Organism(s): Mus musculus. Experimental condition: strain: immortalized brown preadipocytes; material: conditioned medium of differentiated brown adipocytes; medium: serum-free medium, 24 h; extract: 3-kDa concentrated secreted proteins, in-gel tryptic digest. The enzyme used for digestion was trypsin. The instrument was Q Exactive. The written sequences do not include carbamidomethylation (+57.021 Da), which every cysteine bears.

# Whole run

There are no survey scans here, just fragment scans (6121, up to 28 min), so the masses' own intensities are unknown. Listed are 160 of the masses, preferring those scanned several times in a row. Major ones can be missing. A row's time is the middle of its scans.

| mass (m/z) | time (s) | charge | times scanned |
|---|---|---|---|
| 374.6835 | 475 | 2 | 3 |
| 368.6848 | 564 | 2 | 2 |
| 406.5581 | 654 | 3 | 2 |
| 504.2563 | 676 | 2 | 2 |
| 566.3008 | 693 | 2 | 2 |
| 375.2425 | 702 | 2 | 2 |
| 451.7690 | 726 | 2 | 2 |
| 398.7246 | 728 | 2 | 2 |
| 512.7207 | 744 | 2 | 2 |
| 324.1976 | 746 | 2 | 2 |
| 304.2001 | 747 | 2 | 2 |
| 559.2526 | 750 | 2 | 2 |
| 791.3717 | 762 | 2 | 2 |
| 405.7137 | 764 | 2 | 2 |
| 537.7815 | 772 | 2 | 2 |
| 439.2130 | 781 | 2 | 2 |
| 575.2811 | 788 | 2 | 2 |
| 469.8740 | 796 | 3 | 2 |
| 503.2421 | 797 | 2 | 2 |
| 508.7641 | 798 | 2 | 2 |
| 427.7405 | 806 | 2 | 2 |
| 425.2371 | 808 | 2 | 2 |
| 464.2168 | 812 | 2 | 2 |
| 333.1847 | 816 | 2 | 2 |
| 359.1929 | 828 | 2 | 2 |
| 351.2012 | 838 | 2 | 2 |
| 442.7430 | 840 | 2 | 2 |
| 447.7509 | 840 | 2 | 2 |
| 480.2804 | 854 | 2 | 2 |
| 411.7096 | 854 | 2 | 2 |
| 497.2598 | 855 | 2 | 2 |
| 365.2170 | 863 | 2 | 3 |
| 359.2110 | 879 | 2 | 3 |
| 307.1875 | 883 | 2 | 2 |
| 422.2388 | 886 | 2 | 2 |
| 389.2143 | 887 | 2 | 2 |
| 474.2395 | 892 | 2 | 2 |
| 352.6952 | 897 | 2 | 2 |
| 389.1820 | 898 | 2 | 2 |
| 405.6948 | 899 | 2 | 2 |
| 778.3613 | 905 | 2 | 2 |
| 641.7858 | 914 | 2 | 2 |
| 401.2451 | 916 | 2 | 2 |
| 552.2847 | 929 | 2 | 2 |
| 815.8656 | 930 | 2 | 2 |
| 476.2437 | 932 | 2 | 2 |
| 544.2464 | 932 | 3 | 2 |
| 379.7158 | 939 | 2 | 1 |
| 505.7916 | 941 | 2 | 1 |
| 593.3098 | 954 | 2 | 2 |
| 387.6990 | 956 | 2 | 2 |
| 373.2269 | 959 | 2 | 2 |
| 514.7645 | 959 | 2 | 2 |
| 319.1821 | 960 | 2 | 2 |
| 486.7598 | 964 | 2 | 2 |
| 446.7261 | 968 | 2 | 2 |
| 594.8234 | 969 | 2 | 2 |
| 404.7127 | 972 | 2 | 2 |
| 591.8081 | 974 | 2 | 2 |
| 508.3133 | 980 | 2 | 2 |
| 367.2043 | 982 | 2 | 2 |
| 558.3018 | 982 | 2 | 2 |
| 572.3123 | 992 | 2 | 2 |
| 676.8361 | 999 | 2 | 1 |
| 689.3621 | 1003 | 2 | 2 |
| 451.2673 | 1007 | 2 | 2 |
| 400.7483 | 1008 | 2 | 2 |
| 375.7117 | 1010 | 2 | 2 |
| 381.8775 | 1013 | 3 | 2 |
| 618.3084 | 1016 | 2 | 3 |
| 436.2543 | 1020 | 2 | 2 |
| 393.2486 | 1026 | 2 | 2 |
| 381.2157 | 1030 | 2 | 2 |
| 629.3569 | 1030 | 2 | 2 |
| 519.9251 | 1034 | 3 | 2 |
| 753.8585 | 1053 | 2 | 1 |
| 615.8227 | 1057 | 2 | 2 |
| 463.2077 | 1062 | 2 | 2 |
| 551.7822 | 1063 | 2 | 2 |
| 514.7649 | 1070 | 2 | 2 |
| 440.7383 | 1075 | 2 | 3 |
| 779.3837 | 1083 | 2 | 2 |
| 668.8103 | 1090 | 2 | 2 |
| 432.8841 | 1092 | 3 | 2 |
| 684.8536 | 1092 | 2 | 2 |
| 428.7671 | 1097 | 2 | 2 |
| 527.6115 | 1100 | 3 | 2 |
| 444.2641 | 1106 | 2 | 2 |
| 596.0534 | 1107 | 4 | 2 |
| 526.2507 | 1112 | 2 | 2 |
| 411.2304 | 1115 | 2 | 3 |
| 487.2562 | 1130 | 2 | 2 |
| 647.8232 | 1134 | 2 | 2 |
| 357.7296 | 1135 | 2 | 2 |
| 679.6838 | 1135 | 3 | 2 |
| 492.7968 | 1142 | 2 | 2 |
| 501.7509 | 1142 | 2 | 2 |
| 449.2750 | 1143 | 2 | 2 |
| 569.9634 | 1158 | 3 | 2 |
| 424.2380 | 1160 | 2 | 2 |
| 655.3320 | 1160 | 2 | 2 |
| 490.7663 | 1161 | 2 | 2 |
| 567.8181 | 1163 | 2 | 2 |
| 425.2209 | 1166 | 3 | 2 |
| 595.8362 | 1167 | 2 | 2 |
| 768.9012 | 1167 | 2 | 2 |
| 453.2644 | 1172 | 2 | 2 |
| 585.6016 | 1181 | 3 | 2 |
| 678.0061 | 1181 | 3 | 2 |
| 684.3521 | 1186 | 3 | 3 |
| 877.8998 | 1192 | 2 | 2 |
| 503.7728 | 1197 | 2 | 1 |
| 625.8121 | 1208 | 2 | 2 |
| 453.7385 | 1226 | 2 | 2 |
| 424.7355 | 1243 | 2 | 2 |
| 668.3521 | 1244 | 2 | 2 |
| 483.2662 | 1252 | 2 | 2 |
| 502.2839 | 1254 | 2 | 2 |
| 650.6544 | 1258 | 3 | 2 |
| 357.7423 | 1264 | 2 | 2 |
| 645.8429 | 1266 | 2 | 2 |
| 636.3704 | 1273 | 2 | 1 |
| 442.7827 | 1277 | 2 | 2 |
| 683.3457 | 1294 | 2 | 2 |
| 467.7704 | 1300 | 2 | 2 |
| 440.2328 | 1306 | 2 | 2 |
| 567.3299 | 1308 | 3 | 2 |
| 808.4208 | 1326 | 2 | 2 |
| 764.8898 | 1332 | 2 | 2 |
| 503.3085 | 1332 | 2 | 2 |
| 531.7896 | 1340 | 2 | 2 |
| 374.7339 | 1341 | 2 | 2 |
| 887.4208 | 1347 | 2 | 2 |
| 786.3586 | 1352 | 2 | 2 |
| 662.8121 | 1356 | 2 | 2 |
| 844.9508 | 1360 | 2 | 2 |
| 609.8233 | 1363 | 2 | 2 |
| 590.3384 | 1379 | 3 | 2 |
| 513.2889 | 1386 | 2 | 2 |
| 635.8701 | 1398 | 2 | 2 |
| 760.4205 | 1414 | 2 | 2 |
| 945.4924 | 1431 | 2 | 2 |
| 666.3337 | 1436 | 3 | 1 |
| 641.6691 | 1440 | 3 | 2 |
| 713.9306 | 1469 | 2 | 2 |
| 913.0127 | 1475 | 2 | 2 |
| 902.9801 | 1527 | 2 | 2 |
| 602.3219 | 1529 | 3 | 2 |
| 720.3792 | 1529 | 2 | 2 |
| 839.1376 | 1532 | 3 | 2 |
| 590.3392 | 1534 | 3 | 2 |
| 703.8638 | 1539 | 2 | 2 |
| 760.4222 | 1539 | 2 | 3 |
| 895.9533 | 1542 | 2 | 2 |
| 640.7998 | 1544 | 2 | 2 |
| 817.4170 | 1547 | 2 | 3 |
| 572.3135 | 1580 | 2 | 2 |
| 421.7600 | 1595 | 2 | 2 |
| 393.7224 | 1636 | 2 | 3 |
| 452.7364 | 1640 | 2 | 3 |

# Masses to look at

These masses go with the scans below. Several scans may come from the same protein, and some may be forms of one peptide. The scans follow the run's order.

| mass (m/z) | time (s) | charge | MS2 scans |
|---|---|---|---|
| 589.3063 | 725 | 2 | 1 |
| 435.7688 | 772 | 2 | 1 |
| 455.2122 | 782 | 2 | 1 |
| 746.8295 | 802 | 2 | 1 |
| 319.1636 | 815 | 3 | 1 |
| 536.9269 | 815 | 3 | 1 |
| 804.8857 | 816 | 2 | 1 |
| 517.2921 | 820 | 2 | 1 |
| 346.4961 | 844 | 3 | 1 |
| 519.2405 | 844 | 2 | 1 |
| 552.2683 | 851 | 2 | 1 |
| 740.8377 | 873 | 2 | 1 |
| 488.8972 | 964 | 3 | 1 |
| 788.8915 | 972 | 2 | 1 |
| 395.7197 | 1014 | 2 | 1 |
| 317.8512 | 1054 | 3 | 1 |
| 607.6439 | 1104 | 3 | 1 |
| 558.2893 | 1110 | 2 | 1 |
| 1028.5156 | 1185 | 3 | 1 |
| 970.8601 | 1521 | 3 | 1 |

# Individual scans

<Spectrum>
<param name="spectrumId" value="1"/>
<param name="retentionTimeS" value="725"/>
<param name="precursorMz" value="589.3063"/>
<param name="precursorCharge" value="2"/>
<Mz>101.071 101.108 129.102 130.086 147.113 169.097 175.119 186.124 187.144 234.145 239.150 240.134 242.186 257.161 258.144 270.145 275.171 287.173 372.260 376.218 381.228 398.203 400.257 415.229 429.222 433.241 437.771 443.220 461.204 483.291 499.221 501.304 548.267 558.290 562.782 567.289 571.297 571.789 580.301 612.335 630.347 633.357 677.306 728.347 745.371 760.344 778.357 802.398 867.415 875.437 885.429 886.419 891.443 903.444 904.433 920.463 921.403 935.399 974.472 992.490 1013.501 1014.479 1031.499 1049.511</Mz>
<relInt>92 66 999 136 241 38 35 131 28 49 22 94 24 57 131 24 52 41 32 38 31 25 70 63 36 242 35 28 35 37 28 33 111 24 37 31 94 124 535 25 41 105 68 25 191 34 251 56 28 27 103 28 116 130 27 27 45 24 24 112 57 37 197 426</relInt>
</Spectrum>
Leading candidate: KGTLTEDGTQK
Confidence in the match: almost certain
Protein: Coagulation factor V (F5, O88783)
Labelled peaks: 101.071 is immonium Q, 101.108 is a1, 129.102 is y1-18, 130.086 is y1-17, 147.113 is y1, 169.097 is b2-17, 186.124 is b2, 257.161 is y2-18, 258.144 is y2-17, 270.145 is b3-17, 275.171 is y2, 287.173 is b3, 372.260 is a4, 376.218 is y3, 400.257 is b4, 415.229 is y4-18, 433.241 is y4, 443.220 is b9-18(2+), 483.291 is b5-18, 501.304 is b5, 548.267 is y5, 580.301 is prec-18(2+), 612.335 is b6-18, 630.347 is b6, 677.306 is y6, 728.347 is b7-17, 745.371 is b7, 760.344 is y7-18, 778.357 is y7, 802.398 is b8, 885.429 is b9-18, 886.419 is b9-17, 891.443 is y8, 903.444 is b9, 974.472 is y9-18, 992.490 is y9, 1014.479 is b10-17, 1031.499 is b10, 1049.511 is y10

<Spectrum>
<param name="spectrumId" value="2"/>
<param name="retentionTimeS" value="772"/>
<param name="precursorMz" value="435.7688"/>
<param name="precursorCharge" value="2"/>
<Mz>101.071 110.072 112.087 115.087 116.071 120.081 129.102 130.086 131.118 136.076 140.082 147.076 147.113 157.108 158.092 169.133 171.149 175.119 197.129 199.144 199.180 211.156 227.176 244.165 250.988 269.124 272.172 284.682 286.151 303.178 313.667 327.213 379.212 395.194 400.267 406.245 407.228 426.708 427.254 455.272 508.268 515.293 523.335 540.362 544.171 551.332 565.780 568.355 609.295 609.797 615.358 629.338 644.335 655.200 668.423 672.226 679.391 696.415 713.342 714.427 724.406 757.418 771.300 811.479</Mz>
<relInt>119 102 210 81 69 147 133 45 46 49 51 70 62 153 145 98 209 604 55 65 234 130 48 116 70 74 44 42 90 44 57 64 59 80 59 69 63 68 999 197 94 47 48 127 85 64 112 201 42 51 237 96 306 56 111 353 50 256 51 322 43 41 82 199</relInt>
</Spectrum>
Leading candidate: RVAQLQR
Confidence in the match: almost certain
Protein: Porphobilinogen deaminase (Hmbs, P22907)
Labelled peaks: 101.071 is immonium Q, 112.087 is immonium R-17, 157.108 is y1-18, 158.092 is y1-17, 175.119 is y1, 284.682 is b5(2+), 286.151 is y2-17, 303.178 is y2, 327.213 is b3, 427.254 is prec-17(2+), 455.272 is b4, 540.362 is a5, 551.332 is b5-17, 568.355 is b5, 615.358 is y5, 668.423 is a6, 679.391 is b6-17, 696.415 is b6, 714.427 is y6

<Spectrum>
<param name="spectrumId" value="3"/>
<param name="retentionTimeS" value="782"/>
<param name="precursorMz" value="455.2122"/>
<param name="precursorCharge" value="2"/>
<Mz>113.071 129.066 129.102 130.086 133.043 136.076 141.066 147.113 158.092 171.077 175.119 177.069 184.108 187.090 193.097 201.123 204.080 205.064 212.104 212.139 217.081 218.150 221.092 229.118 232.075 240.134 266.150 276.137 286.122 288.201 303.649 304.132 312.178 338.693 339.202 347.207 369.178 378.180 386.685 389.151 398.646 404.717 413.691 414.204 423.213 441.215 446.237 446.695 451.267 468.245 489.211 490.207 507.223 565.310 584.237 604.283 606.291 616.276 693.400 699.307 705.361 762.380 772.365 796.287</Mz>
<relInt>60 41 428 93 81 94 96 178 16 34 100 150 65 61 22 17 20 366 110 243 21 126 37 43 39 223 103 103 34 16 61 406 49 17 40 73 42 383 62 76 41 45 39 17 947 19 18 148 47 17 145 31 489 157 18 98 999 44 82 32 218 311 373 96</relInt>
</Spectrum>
Leading candidate: M[Oxidation]GVVECAK
Confidence in the match: almost certain
Protein: Proliferation-associated protein 2G4 (Pa2g4, P50580)
Labelled peaks: 129.102 is y1-18, 130.086 is y1-17, 133.043 is immonium C(cam), 141.066 is b2-64, 147.113 is y1, 177.069 is a2, 201.123 is y2-17, 204.080 is CA-28 internal, 205.064 is b2, 218.150 is y2, 229.118 is VE internal, 232.075 is CA internal, 240.134 is b3-64, 276.137 is a3, 286.122 is b3-18, 303.649 is y5(2+), 304.132 is b3, 339.202 is b4-64, 378.180 is y3, 389.151 is VEC internal, 423.213 is prec-64(2+), 446.695 is prec-17(2+), 468.245 is b5-64, 489.211 is y4-18, 507.223 is y4, 606.291 is y5, 705.361 is y6, 762.380 is y7

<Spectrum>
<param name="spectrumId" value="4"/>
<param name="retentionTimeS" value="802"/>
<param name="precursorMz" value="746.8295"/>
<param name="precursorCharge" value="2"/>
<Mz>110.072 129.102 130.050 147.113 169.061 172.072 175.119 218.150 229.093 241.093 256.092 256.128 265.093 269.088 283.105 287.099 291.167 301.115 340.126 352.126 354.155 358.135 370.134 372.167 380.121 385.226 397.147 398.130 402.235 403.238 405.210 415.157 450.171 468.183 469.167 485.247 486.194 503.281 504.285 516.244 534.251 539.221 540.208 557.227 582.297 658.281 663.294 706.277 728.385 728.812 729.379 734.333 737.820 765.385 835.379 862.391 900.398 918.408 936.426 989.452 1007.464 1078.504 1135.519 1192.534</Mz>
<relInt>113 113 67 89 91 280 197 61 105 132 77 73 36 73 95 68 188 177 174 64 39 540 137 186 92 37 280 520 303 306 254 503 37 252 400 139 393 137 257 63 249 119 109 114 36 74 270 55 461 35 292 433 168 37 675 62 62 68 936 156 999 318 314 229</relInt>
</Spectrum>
Leading candidate: [Acetyl]-SGNGGAATTAEENGSK
Confidence in the match: almost certain
Protein: Porphobilinogen deaminase (Hmbs, P22907)
Labelled peaks: 129.102 is y1-18, 130.050 is b1, 147.113 is y1, 169.061 is b2-18, 172.072 is GN internal, 229.093 is GNG internal, 283.105 is b3-18, 291.167 is y3, 301.115 is b3, 340.126 is b4-18, 358.135 is b4, 397.147 is b5-18, 398.130 is b5-17, 405.210 is y4, 415.157 is b5, 468.183 is b6-18, 469.167 is b6-17, 486.194 is b6, 516.244 is y5-18, 534.251 is y5, 539.221 is b7-18, 540.208 is b7-17, 557.227 is b7, 658.281 is b8, 663.294 is y6, 734.333 is y7, 737.820 is prec-18(2+), 835.379 is y8, 918.408 is y9-18, 936.426 is y9, 989.452 is y10-18, 1007.464 is y10, 1078.504 is y11, 1135.519 is y12, 1192.534 is y13

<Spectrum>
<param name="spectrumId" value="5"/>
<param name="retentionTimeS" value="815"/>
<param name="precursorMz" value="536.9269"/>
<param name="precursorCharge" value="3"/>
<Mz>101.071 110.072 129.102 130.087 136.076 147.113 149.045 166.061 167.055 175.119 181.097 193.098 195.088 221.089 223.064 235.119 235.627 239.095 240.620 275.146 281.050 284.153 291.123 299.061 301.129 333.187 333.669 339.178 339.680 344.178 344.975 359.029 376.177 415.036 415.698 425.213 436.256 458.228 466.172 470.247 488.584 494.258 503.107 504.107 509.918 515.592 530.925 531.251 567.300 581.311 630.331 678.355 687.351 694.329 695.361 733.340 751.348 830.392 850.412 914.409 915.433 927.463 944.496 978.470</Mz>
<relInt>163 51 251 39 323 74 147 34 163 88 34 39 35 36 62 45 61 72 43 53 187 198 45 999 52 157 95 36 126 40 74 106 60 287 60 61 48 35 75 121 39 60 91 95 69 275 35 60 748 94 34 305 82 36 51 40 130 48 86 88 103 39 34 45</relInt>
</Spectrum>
Leading candidate: KGTM[Oxidation]M[Oxidation]IGYQPHGTR
Confidence in the match: almost certain
Protein: Cysteine sulfinic acid decarboxylase (Csad, Q9DBE0)
Labelled peaks: 101.071 is immonium Q, 110.072 is immonium H, 136.076 is immonium Y, 175.119 is y1, 235.627 is y4(2+), 275.146 is y5-18(2+), 284.153 is y5(2+), 291.123 is b5(2+), 333.187 is y3, 339.178 is y6-18(2+), 376.177 is b7(2+), 458.228 is y8(2+), 470.247 is y4, 515.592 is prec-64(3+), 530.925 is prec-18(3+), 531.251 is prec-17(3+), 567.300 is y5, 630.331 is b6-64, 687.351 is b7-64, 694.329 is b6, 695.361 is y6, 733.340 is b7-18, 751.348 is b7, 850.412 is b8-64, 914.409 is b8, 915.433 is y8, 978.470 is b9-64

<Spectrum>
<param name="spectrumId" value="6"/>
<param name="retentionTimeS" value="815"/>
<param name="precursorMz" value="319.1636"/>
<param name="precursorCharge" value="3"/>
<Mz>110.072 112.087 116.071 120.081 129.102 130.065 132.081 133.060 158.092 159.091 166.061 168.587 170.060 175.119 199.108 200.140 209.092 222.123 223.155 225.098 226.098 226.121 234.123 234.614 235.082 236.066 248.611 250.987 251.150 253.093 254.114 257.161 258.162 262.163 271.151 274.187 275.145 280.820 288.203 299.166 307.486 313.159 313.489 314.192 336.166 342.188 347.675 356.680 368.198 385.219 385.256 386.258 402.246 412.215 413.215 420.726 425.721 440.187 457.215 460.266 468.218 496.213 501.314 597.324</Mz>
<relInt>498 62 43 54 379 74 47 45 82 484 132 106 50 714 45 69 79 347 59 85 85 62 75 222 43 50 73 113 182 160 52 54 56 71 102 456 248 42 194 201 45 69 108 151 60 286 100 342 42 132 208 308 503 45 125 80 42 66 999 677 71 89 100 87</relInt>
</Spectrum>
Leading candidate: DKDHWVR
Confidence in the match: almost certain
Protein: Protein-lysine N-trimethyltransferase SMYD5 (Smyd5, Q3TYX3)
Labelled peaks: 110.072 is immonium H, 112.087 is immonium R-17, 158.092 is y1-17, 159.091 is immonium W, 175.119 is y1, 222.123 is y3-17(2+), 225.098 is DH-28 internal, 226.121 is b2-18, 248.611 is b4(2+), 253.093 is DH internal, 257.161 is y2-17, 274.187 is y2, 280.820 is y6(3+), 299.166 is y4(2+), 313.159 is prec-18(3+), 313.489 is prec-17(3+), 347.675 is y5-18(2+), 356.680 is y5(2+), 412.215 is y6-17(2+), 420.726 is y6(2+), 460.266 is y3, 468.218 is a4, 496.213 is b4, 597.324 is y4

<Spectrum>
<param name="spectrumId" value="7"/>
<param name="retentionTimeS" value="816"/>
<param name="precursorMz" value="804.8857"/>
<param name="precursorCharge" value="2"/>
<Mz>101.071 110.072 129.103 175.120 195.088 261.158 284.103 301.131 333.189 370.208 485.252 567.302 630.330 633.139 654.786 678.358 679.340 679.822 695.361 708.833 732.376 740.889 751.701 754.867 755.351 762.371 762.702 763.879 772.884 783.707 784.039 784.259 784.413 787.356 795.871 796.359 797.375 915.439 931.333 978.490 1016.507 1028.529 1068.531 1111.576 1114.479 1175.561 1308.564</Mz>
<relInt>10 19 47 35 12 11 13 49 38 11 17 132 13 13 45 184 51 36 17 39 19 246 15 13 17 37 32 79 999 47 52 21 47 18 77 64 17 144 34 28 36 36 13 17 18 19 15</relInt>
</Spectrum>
Same neutral mass as scan 5, in a different charge state and at about the same time. Recurring here: scan 5's y1, y3, y5, y6 and y8.
Leading candidate: KGTM[Oxidation]M[Oxidation]IGYQPHGTR
Confidence in the match: almost certain
Protein: Cysteine sulfinic acid decarboxylase (Csad, Q9DBE0)
Labelled peaks: 101.071 is immonium Q, 110.072 is immonium H, 175.120 is y1, 333.189 is y3, 370.208 is b4-64, 567.302 is y5, 630.330 is b6-64, 695.361 is y6, 708.833 is b13-18(2+), 772.884 is prec-64(2+), 915.439 is y8, 1028.529 is y9, 1175.561 is y10

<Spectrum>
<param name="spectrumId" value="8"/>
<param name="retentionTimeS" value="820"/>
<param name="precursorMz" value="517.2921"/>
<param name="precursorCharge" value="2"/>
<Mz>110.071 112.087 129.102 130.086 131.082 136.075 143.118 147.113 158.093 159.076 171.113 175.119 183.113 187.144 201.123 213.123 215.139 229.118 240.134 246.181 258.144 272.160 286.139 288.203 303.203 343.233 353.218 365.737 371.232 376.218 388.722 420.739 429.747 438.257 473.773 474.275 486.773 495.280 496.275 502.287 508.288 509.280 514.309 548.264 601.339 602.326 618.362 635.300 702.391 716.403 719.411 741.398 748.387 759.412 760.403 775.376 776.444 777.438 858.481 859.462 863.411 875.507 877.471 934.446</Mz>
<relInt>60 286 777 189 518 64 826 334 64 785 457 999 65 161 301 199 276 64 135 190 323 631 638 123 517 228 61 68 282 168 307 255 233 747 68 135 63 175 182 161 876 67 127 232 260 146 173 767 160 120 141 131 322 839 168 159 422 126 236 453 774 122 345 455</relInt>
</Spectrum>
Leading candidate: SAVGTSSLRR
Confidence in the match: almost certain
Protein: Porphobilinogen deaminase (Hmbs, P22907)
Labelled peaks: 112.087 is immonium R-17, 131.082 is a2, 143.118 is AV-28 internal, 158.093 is y1-17, 159.076 is b2, 171.113 is AV internal, 175.119 is y1, 183.113 is SL-18 internal, 201.123 is SL internal, 240.134 is b3-18, 258.144 is b3, 388.722 is y7(2+), 429.747 is y8-17(2+), 438.257 is y8(2+), 473.773 is y9(2+), 508.288 is prec-18(2+), 514.309 is y4-17, 601.339 is y5-17, 618.362 is y5, 702.391 is y6-17, 719.411 is y6, 759.412 is y7-17, 776.444 is y7, 858.481 is y8-17, 859.462 is b9, 875.507 is y8

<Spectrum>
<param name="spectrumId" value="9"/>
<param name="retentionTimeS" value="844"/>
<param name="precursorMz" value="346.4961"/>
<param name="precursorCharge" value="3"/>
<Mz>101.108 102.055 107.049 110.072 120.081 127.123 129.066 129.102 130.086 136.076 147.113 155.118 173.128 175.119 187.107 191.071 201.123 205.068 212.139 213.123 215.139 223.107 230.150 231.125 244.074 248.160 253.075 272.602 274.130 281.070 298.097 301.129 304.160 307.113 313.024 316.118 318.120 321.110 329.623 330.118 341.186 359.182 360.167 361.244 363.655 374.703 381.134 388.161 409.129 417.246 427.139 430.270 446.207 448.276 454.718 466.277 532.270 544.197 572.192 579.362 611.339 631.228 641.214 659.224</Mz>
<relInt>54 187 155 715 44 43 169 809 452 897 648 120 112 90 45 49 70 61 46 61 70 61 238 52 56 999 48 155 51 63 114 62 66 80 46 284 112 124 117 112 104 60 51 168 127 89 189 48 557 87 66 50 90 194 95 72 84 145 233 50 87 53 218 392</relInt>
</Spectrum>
Leading candidate: ECHYSITK
Confidence in the match: almost certain
Protein: Cysteine sulfinic acid decarboxylase (Csad, Q9DBE0)
Labelled peaks: 101.108 is immonium K, 102.055 is a1, 110.072 is immonium H, 129.102 is y1-18, 130.086 is y1-17, 136.076 is immonium Y, 147.113 is y1, 173.128 is SI-28 internal, 201.123 is SI internal, 205.068 is b3-18(2+), 215.139 is IT internal, 230.150 is y2-18, 248.160 is y2, 298.097 is CH internal, 301.129 is HY internal, 330.118 is b5-18(2+), 361.244 is y3, 374.703 is y6(2+), 388.161 is HYS internal, 409.129 is b3-18, 427.139 is b3, 430.270 is y4-18, 446.207 is y7-17(2+), 448.276 is y4, 454.718 is y7(2+), 572.192 is b4-18, 611.339 is y5, 659.224 is b5-18

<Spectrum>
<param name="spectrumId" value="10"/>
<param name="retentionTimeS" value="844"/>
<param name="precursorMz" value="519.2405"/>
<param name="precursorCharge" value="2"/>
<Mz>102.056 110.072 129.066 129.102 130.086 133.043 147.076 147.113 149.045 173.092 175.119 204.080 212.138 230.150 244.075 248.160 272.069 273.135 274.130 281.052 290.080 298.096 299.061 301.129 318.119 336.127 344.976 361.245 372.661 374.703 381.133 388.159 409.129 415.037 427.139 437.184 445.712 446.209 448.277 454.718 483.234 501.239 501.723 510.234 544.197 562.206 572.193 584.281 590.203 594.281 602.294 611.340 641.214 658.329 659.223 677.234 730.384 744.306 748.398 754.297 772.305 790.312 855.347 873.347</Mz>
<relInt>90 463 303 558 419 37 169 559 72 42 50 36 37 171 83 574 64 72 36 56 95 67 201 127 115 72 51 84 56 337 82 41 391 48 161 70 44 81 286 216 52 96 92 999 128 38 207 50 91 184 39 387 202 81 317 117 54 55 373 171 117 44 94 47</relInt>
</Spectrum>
The same neutral mass as scan 9, at another charge and at about the same time. Shared peaks include scan 9's b3, y1, y2, y3, y4, y5, y6(2+) and y7(2+).
Leading candidate: ECHYSITK
Confidence in the match: almost certain
Protein: Cysteine sulfinic acid decarboxylase (Csad, Q9DBE0)
Labelled peaks: 102.056 is a1, 110.072 is immonium H, 129.102 is y1-18, 130.086 is y1-17, 133.043 is immonium C(cam), 147.113 is y1, 230.150 is y2-18, 248.160 is y2, 272.069 is b2-18, 273.135 is HY-28 internal, 290.080 is b2, 298.096 is CH internal, 301.129 is HY internal, 361.245 is y3, 374.703 is y6(2+), 388.159 is HYS internal, 409.129 is b3-18, 427.139 is b3, 437.184 is b7-18(2+), 445.712 is y7-18(2+), 446.209 is y7-17(2+), 448.277 is y4, 454.718 is y7(2+), 510.234 is prec-18(2+), 562.206 is a4, 572.193 is b4-18, 590.203 is b4, 611.340 is y5, 659.223 is b5-18, 677.234 is b5, 730.384 is y6-18, 748.398 is y6, 772.305 is b6-18, 790.312 is b6, 873.347 is b7-18

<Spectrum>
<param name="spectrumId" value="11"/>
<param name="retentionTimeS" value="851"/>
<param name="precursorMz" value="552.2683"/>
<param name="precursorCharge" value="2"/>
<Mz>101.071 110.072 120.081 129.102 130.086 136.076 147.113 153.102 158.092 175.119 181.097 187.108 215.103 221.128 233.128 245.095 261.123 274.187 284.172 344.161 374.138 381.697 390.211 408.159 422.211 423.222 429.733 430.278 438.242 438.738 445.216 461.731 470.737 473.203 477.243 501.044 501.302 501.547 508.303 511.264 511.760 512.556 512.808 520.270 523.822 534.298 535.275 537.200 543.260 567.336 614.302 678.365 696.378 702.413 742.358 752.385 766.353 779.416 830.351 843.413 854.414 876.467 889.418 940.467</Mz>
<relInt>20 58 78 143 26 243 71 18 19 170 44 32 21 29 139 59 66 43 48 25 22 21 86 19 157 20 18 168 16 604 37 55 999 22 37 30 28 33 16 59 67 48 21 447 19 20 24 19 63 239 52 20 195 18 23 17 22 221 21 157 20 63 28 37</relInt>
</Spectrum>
Leading candidate: YPM[Oxidation]EHGVVR
Confidence in the match: almost certain
Protein: Beta-centractin (Actr1b, Q8R5C5)
Labelled peaks: 110.072 is immonium H, 136.076 is immonium Y, 158.092 is y1-17, 175.119 is y1, 233.128 is a2, 245.095 is PM[Oxidation] internal, 261.123 is b2, 274.187 is y2, 284.172 is y5(2+), 344.161 is b3-64, 374.138 is PM[Oxidation]E internal, 390.211 is y7-64(2+), 408.159 is b3, 422.211 is y7(2+), 430.278 is y4, 438.738 is y8-64(2+), 461.731 is y8-18(2+), 470.737 is y8(2+), 473.203 is b4-64, 520.270 is prec-64(2+), 537.200 is b4, 543.260 is prec-18(2+), 567.336 is y5, 678.365 is y6-18, 696.378 is y6, 766.353 is b7-64, 779.416 is y7-64, 830.351 is b7, 843.413 is y7, 876.467 is y8-64, 940.467 is y8

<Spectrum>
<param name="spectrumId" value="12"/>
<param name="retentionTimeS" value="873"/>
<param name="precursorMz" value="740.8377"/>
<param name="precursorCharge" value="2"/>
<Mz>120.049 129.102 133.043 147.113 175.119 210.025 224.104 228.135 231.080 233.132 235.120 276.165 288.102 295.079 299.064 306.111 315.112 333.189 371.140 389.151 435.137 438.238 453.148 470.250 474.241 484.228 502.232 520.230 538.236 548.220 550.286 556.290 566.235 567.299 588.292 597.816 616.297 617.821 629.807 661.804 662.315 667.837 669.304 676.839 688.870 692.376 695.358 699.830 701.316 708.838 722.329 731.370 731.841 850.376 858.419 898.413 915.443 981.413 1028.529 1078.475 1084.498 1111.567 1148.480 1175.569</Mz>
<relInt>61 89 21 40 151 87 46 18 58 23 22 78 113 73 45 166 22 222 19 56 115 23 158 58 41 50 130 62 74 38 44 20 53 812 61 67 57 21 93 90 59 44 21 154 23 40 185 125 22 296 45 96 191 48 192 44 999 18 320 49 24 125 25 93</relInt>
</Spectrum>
Against scan 7, the neutral mass is about 128.10 Da lighter. Recurring here: that scan's y1, y3, y5, y6, y8, y9 and y10.
Leading candidate: GTM[Oxidation]M[Oxidation]IGYQPHGTR
Confidence in the match: almost certain
Protein: Cysteine sulfinic acid decarboxylase (Csad, Q9DBE0)
Labelled peaks: 175.119 is y1, 235.120 is PH internal, 276.165 is y2, 288.102 is b3-18, 295.079 is M[Oxidation]M[Oxidation] internal, 306.111 is b3, 333.189 is y3, 389.151 is b4-64, 435.137 is b4-18, 453.148 is b4, 470.250 is y4, 502.232 is b5-64, 538.236 is a5, 548.220 is b5-18, 556.290 is y10-64(2+), 566.235 is b5, 567.299 is y5, 588.292 is y10(2+), 629.807 is y11-64(2+), 661.804 is y11(2+), 695.358 is y6, 708.838 is prec-64(2+), 850.376 is b8-64, 858.419 is y7, 898.413 is y8-17, 915.443 is y8, 1028.529 is y9, 1111.567 is y10-64, 1148.480 is b10, 1175.569 is y10

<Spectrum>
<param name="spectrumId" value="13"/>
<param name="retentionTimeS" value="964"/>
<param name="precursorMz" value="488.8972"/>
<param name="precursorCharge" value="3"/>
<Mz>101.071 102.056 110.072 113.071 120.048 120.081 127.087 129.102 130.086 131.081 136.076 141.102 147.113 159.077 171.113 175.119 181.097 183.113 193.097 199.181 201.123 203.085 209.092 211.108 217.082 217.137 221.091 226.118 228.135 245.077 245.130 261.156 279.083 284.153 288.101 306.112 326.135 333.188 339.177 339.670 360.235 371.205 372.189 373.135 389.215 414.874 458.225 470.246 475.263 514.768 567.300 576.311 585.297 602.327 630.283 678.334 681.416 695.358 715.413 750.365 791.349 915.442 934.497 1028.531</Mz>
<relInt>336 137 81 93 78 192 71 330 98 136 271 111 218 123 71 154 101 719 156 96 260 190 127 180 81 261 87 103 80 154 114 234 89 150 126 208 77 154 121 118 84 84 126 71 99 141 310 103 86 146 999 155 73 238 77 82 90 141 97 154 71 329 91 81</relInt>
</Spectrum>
Relative to scan 12, this peptide measures about 15.99 Da lighter. Shared peaks include that scan's b3, y1, y3, y4, y5, y6, y8 and y9.
Leading candidate: GTM[Oxidation]MIGYQPHGTR
Confidence in the match: almost certain
Protein: Cysteine sulfinic acid decarboxylase (Csad, Q9DBE0)
Labelled peaks: 101.071 is immonium Q, 110.072 is immonium H, 131.081 is a2, 136.076 is immonium Y, 159.077 is b2, 175.119 is y1, 284.153 is y5(2+), 288.101 is b3-18, 306.112 is b3, 333.188 is y3, 339.177 is y6-18(2+), 339.670 is y6-17(2+), 458.225 is y8(2+), 470.246 is y4, 514.768 is y9(2+), 567.300 is y5, 678.334 is y6-17, 695.358 is y6, 915.442 is y8, 1028.531 is y9

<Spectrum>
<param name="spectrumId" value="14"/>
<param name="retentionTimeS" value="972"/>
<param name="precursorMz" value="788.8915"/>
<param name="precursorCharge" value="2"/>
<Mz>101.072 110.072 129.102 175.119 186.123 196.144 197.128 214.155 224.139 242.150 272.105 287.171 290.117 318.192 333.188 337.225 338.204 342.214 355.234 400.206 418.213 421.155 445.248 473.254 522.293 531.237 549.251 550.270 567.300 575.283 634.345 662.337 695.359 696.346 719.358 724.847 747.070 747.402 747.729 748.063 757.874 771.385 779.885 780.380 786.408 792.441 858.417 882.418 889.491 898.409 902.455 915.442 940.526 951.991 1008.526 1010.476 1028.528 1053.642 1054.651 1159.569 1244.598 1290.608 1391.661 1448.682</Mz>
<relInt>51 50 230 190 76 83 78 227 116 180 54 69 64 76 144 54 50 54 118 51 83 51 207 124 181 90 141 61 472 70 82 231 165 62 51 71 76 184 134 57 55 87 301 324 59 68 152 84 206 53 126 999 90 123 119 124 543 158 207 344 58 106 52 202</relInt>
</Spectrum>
Relative to scan 7, the neutral mass is about 31.99 Da lighter. Shared peaks include that scan's y1, y3, y5, y6, y8 and y9.
Leading candidate: KGTMMIGYQPHGTR
Confidence in the match: almost certain
Protein: Cysteine sulfinic acid decarboxylase (Csad, Q9DBE0)
Labelled peaks: 101.072 is immonium Q, 110.072 is immonium H, 175.119 is y1, 186.123 is b2, 272.105 is GTM-18 internal, 287.171 is b3, 290.117 is GTM internal, 333.188 is y3, 400.206 is b4-18, 418.213 is b4, 421.155 is GTMM internal, 531.237 is b5-18, 549.251 is b5, 550.270 is y5-17, 567.300 is y5, 634.345 is a6, 662.337 is b6, 695.359 is y6, 719.358 is b7, 724.847 is y13(2+), 779.885 is prec-18(2+), 780.380 is prec-17(2+), 858.417 is y7, 882.418 is b8, 898.409 is y8-17, 915.442 is y8, 1010.476 is b9, 1028.528 is y9, 1159.569 is y10, 1244.598 is b11, 1290.608 is y11, 1391.661 is y12, 1448.682 is y13

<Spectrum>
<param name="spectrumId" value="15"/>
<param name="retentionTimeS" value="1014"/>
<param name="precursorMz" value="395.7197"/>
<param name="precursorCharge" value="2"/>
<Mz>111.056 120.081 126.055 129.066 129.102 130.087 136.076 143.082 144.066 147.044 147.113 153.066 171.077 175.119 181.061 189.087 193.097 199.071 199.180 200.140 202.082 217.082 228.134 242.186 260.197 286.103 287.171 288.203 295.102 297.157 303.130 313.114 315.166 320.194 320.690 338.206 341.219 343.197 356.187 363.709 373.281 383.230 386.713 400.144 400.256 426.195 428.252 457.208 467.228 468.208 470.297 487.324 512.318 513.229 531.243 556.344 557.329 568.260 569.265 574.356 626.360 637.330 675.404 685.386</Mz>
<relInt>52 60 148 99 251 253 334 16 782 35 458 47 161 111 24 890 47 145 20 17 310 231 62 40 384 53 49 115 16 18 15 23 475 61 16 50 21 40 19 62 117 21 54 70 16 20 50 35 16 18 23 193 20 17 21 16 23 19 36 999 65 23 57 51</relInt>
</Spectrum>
Leading candidate: DTSNLLK
Confidence in the match: almost certain
Protein: Cysteine sulfinic acid decarboxylase (Csad, Q9DBE0)
Labelled peaks: 129.102 is y1-18, 130.087 is y1-17, 147.113 is y1, 189.087 is a2, 199.071 is b2-18, 200.140 is NL-28 internal, 202.082 is SN internal, 217.082 is b2, 228.134 is NL internal, 242.186 is y2-18, 260.197 is y2, 286.103 is b3-18, 297.157 is SNL-18 internal, 303.130 is TSN internal, 315.166 is SNL internal, 338.206 is y6(2+), 341.219 is NLL internal, 373.281 is y3, 386.713 is prec-18(2+), 400.144 is b4-18, 428.252 is SNLL internal, 470.297 is y4-17, 487.324 is y4, 513.229 is b5-18, 531.243 is b5, 556.344 is y5-18, 557.329 is y5-17, 574.356 is y5, 675.404 is y6

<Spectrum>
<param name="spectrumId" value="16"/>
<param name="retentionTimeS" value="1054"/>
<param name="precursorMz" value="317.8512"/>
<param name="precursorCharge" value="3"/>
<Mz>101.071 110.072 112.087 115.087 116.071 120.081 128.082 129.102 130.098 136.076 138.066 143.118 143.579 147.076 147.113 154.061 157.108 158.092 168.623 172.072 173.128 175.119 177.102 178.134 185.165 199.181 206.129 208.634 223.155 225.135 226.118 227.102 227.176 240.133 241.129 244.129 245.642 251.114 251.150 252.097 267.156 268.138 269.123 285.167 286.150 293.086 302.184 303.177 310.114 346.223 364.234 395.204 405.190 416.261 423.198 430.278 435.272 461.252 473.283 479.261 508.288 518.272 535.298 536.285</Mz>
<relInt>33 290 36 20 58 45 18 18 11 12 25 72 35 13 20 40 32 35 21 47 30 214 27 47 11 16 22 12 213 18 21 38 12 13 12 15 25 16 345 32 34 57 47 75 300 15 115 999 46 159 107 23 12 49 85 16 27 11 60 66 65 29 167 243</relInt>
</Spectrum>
Leading candidate: HLLDGIQR
Confidence in the match: almost certain
Protein: Cysteine sulfinic acid decarboxylase (Csad, Q9DBE0)
Labelled peaks: 101.071 is immonium Q, 110.072 is immonium H, 112.087 is immonium R-17, 143.579 is y2-17(2+), 157.108 is y1-18, 158.092 is y1-17, 175.119 is y1, 199.181 is LL-28 internal, 208.634 is y3(2+), 223.155 is a2, 227.176 is LL internal, 240.133 is b4(2+), 251.150 is b2, 285.167 is y2-18, 286.150 is y2-17, 303.177 is y2, 346.223 is b3-18, 364.234 is b3, 416.261 is y3, 461.252 is b4-18, 473.283 is y4, 479.261 is b4, 508.288 is a5, 518.272 is b5-18, 536.285 is b5

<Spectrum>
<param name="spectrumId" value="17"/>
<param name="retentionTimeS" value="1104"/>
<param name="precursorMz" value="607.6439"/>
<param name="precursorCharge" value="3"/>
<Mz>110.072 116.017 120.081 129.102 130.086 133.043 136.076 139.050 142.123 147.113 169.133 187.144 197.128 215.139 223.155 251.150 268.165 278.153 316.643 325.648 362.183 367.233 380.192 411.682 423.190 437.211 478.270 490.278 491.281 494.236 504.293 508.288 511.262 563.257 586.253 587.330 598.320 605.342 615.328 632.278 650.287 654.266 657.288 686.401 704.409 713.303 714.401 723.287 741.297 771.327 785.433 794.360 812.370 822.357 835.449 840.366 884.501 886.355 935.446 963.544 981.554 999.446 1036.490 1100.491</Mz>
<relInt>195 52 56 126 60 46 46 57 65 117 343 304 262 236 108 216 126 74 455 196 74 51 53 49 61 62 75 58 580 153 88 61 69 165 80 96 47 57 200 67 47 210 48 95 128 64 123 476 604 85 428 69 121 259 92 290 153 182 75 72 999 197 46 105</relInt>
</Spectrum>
Leading candidate: HLEGGCSVPVAVHTVMK
Confidence in the match: almost certain
Protein: Porphobilinogen deaminase (Hmbs, P22907)
Labelled peaks: 110.072 is immonium H, 129.102 is y1-18, 130.086 is y1-17, 133.043 is immonium C(cam), 147.113 is y1, 169.133 is VP-28 internal, 197.128 is VP internal, 223.155 is a2, 251.150 is b2, 268.165 is PVA internal, 278.153 is y2, 362.183 is b3-18, 367.233 is VPVA internal, 380.192 is b3, 411.682 is b8-18(2+), 437.211 is b4, 478.270 is y4, 491.281 is y9(2+), 494.236 is b5, 504.293 is PVAVH internal, 605.342 is PVAVHT internal, 615.328 is y5, 654.266 is b6, 713.303 is a7, 714.401 is y6, 723.287 is b7-18, 741.297 is b7, 785.433 is y7, 812.370 is a8, 822.357 is b8-18, 840.366 is b8, 884.501 is y8, 963.544 is y9-18, 981.554 is y9, 1036.490 is b10

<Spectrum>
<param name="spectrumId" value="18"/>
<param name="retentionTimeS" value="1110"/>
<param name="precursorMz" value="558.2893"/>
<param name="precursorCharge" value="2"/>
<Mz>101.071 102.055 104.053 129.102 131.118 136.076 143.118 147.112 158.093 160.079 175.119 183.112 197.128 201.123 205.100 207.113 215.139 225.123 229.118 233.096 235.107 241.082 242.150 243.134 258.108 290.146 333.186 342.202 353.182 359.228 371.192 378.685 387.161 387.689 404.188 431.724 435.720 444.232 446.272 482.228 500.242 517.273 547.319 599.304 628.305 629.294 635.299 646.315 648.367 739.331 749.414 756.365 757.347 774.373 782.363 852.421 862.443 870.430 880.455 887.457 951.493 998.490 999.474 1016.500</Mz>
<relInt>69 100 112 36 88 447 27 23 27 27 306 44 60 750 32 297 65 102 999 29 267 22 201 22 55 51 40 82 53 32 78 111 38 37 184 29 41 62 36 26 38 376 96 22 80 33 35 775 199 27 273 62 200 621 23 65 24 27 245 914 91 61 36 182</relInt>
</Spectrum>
Leading candidate: VELQELNDR
Confidence in the match: almost certain
Protein: Vimentin (Vim, P20152) (or a close relative)
Labelled peaks: 101.071 is immonium Q, 102.055 is immonium E, 158.093 is y1-17, 175.119 is y1, 201.123 is a2, 215.139 is EL-28 internal, 225.123 is EL-18 internal, 229.118 is b2, 242.150 is LQ internal, 243.134 is EL internal, 258.108 is QE internal, 290.146 is y2, 342.202 is b3, 353.182 is ELQ-18 internal, 371.192 is ELQ internal, 378.685 is y6-18(2+), 387.161 is y3-17, 387.689 is y6(2+), 404.188 is y3, 435.720 is y7-17(2+), 444.232 is y7(2+), 500.242 is y4-17, 517.273 is y4, 599.304 is b5, 628.305 is y5-18, 629.294 is y5-17, 646.315 is y5, 756.365 is y6-18, 757.347 is y6-17, 774.373 is y6, 870.430 is y7-17, 887.457 is y7, 998.490 is y8-18, 999.474 is y8-17, 1016.500 is y8

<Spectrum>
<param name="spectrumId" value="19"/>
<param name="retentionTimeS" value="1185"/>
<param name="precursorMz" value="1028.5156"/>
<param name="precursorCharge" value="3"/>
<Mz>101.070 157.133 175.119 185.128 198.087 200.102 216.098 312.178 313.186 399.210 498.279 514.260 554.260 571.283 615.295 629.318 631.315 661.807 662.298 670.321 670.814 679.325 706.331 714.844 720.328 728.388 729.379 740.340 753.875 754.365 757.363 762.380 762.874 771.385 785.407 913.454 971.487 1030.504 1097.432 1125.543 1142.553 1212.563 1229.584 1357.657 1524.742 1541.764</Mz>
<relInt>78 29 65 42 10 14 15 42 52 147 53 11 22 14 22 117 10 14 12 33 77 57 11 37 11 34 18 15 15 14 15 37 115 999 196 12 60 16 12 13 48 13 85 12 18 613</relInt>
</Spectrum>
Leading candidate: NQIGSVTEAIQACKLAQENGWGVMVSHR
Confidence in the match: highly likely
Protein: Gamma-enolase (Eno2, P17183)
Labelled peaks: 101.070 is immonium Q, 175.119 is y1, 312.178 is y2, 313.186 is AIQ internal, 399.210 is y3, 498.279 is y4, 629.318 is y5, 728.388 is y6, 785.407 is y7, 971.487 is y8, 1142.553 is y10

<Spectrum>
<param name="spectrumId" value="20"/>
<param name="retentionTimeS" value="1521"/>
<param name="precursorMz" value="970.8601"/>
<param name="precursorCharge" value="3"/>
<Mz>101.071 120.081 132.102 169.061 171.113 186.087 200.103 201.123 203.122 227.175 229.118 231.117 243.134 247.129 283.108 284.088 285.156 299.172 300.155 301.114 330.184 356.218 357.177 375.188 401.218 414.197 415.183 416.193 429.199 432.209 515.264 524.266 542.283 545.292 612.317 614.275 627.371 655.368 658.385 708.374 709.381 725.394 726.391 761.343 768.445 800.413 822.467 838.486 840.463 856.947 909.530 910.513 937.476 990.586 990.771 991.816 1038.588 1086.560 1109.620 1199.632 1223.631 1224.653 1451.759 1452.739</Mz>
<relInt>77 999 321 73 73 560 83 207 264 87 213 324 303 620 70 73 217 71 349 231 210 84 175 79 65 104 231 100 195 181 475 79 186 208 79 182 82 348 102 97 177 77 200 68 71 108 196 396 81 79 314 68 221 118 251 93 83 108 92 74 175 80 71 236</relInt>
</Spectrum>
Leading candidate: MVVANPILAQADIDFLLGELELLGQDL
Confidence in the match: almost certain
Protein: Cysteine sulfinic acid decarboxylase (Csad, Q9DBE0)
Labelled peaks: 101.071 is immonium Q, 120.081 is immonium F, 132.102 is y1, 171.113 is VA internal, 186.087 is AN internal, 200.103 is AQ internal, 203.122 is a2, 227.175 is IL internal, 229.118 is y2-18, 231.117 is b2, 243.134 is EL internal, 247.129 is y2, 285.156 is VAN internal, 299.172 is LGQ internal, 300.155 is ADI internal, 301.114 is GQD internal, 330.184 is b3, 356.218 is LEL internal, 357.177 is y3-18, 375.188 is y3, 401.218 is b4, 414.197 is y4-18, 415.183 is y4-17, 429.199 is GELE internal, 432.209 is y4, 515.264 is b5, 545.292 is y5, 612.317 is b6, 658.385 is y6, 708.374 is b7-17, 725.394 is b7, 838.486 is b8, 909.530 is b9, 1086.560 is y10, 1223.631 is b12, 1451.759 is b14

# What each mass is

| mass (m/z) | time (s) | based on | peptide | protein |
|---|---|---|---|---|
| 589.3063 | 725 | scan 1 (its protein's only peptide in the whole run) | KGTLTEDGTQK | F5 (rests on one peptide) |
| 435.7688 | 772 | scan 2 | RVAQLQR | Hmbs |
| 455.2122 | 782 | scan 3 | M[Oxidation]GVVECAK | Pa2g4 |
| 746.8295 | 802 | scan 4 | [Acetyl]-SGNGGAATTAEENGSK | Hmbs |
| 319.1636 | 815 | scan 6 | DKDHWVR | Smyd5 |
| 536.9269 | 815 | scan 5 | KGTM[Oxidation]M[Oxidation]IGYQPHGTR | Csad |
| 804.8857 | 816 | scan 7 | KGTM[Oxidation]M[Oxidation]IGYQPHGTR | Csad |
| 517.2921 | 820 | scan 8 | SAVGTSSLRR | Hmbs |
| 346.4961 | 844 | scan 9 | ECHYSITK | Csad |
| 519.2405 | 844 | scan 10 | ECHYSITK | Csad |
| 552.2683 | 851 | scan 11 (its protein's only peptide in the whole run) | YPM[Oxidation]EHGVVR | Actr1b (rests on one peptide) |
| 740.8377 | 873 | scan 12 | GTM[Oxidation]M[Oxidation]IGYQPHGTR | Csad |
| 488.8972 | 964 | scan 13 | GTM[Oxidation]MIGYQPHGTR | Csad |
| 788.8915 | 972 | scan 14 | KGTMMIGYQPHGTR | Csad |
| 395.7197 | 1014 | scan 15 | DTSNLLK | Csad |
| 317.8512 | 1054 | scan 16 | HLLDGIQR | Csad |
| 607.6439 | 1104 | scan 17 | HLEGGCSVPVAVHTVMK | Hmbs |
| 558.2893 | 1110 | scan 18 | VELQELNDR | Vim (or a close relative) |
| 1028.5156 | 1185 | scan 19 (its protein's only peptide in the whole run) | NQIGSVTEAIQACKLAQENGWGVMVSHR | Eno2 (rests on one peptide) |
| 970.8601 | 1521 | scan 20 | MVVANPILAQADIDFLLGELELLGQDL | Csad |

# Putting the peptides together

- Scans 2, 4, 8 and 17: 4 peptides of Porphobilinogen deaminase (Hmbs, P22907). These scans cover residues 2-17, 141-156 and 256-272 of its 361 residues.
- Scans 5, 7, 9, 10, 12, 13, 14, 15, 16 and 20: 6 peptides of Cysteine sulfinic acid decarboxylase (Csad, Q9DBE0). These scans cover residues 189-196, 288-295, 320-326, 448-461 and 467-493 of its 493 residues.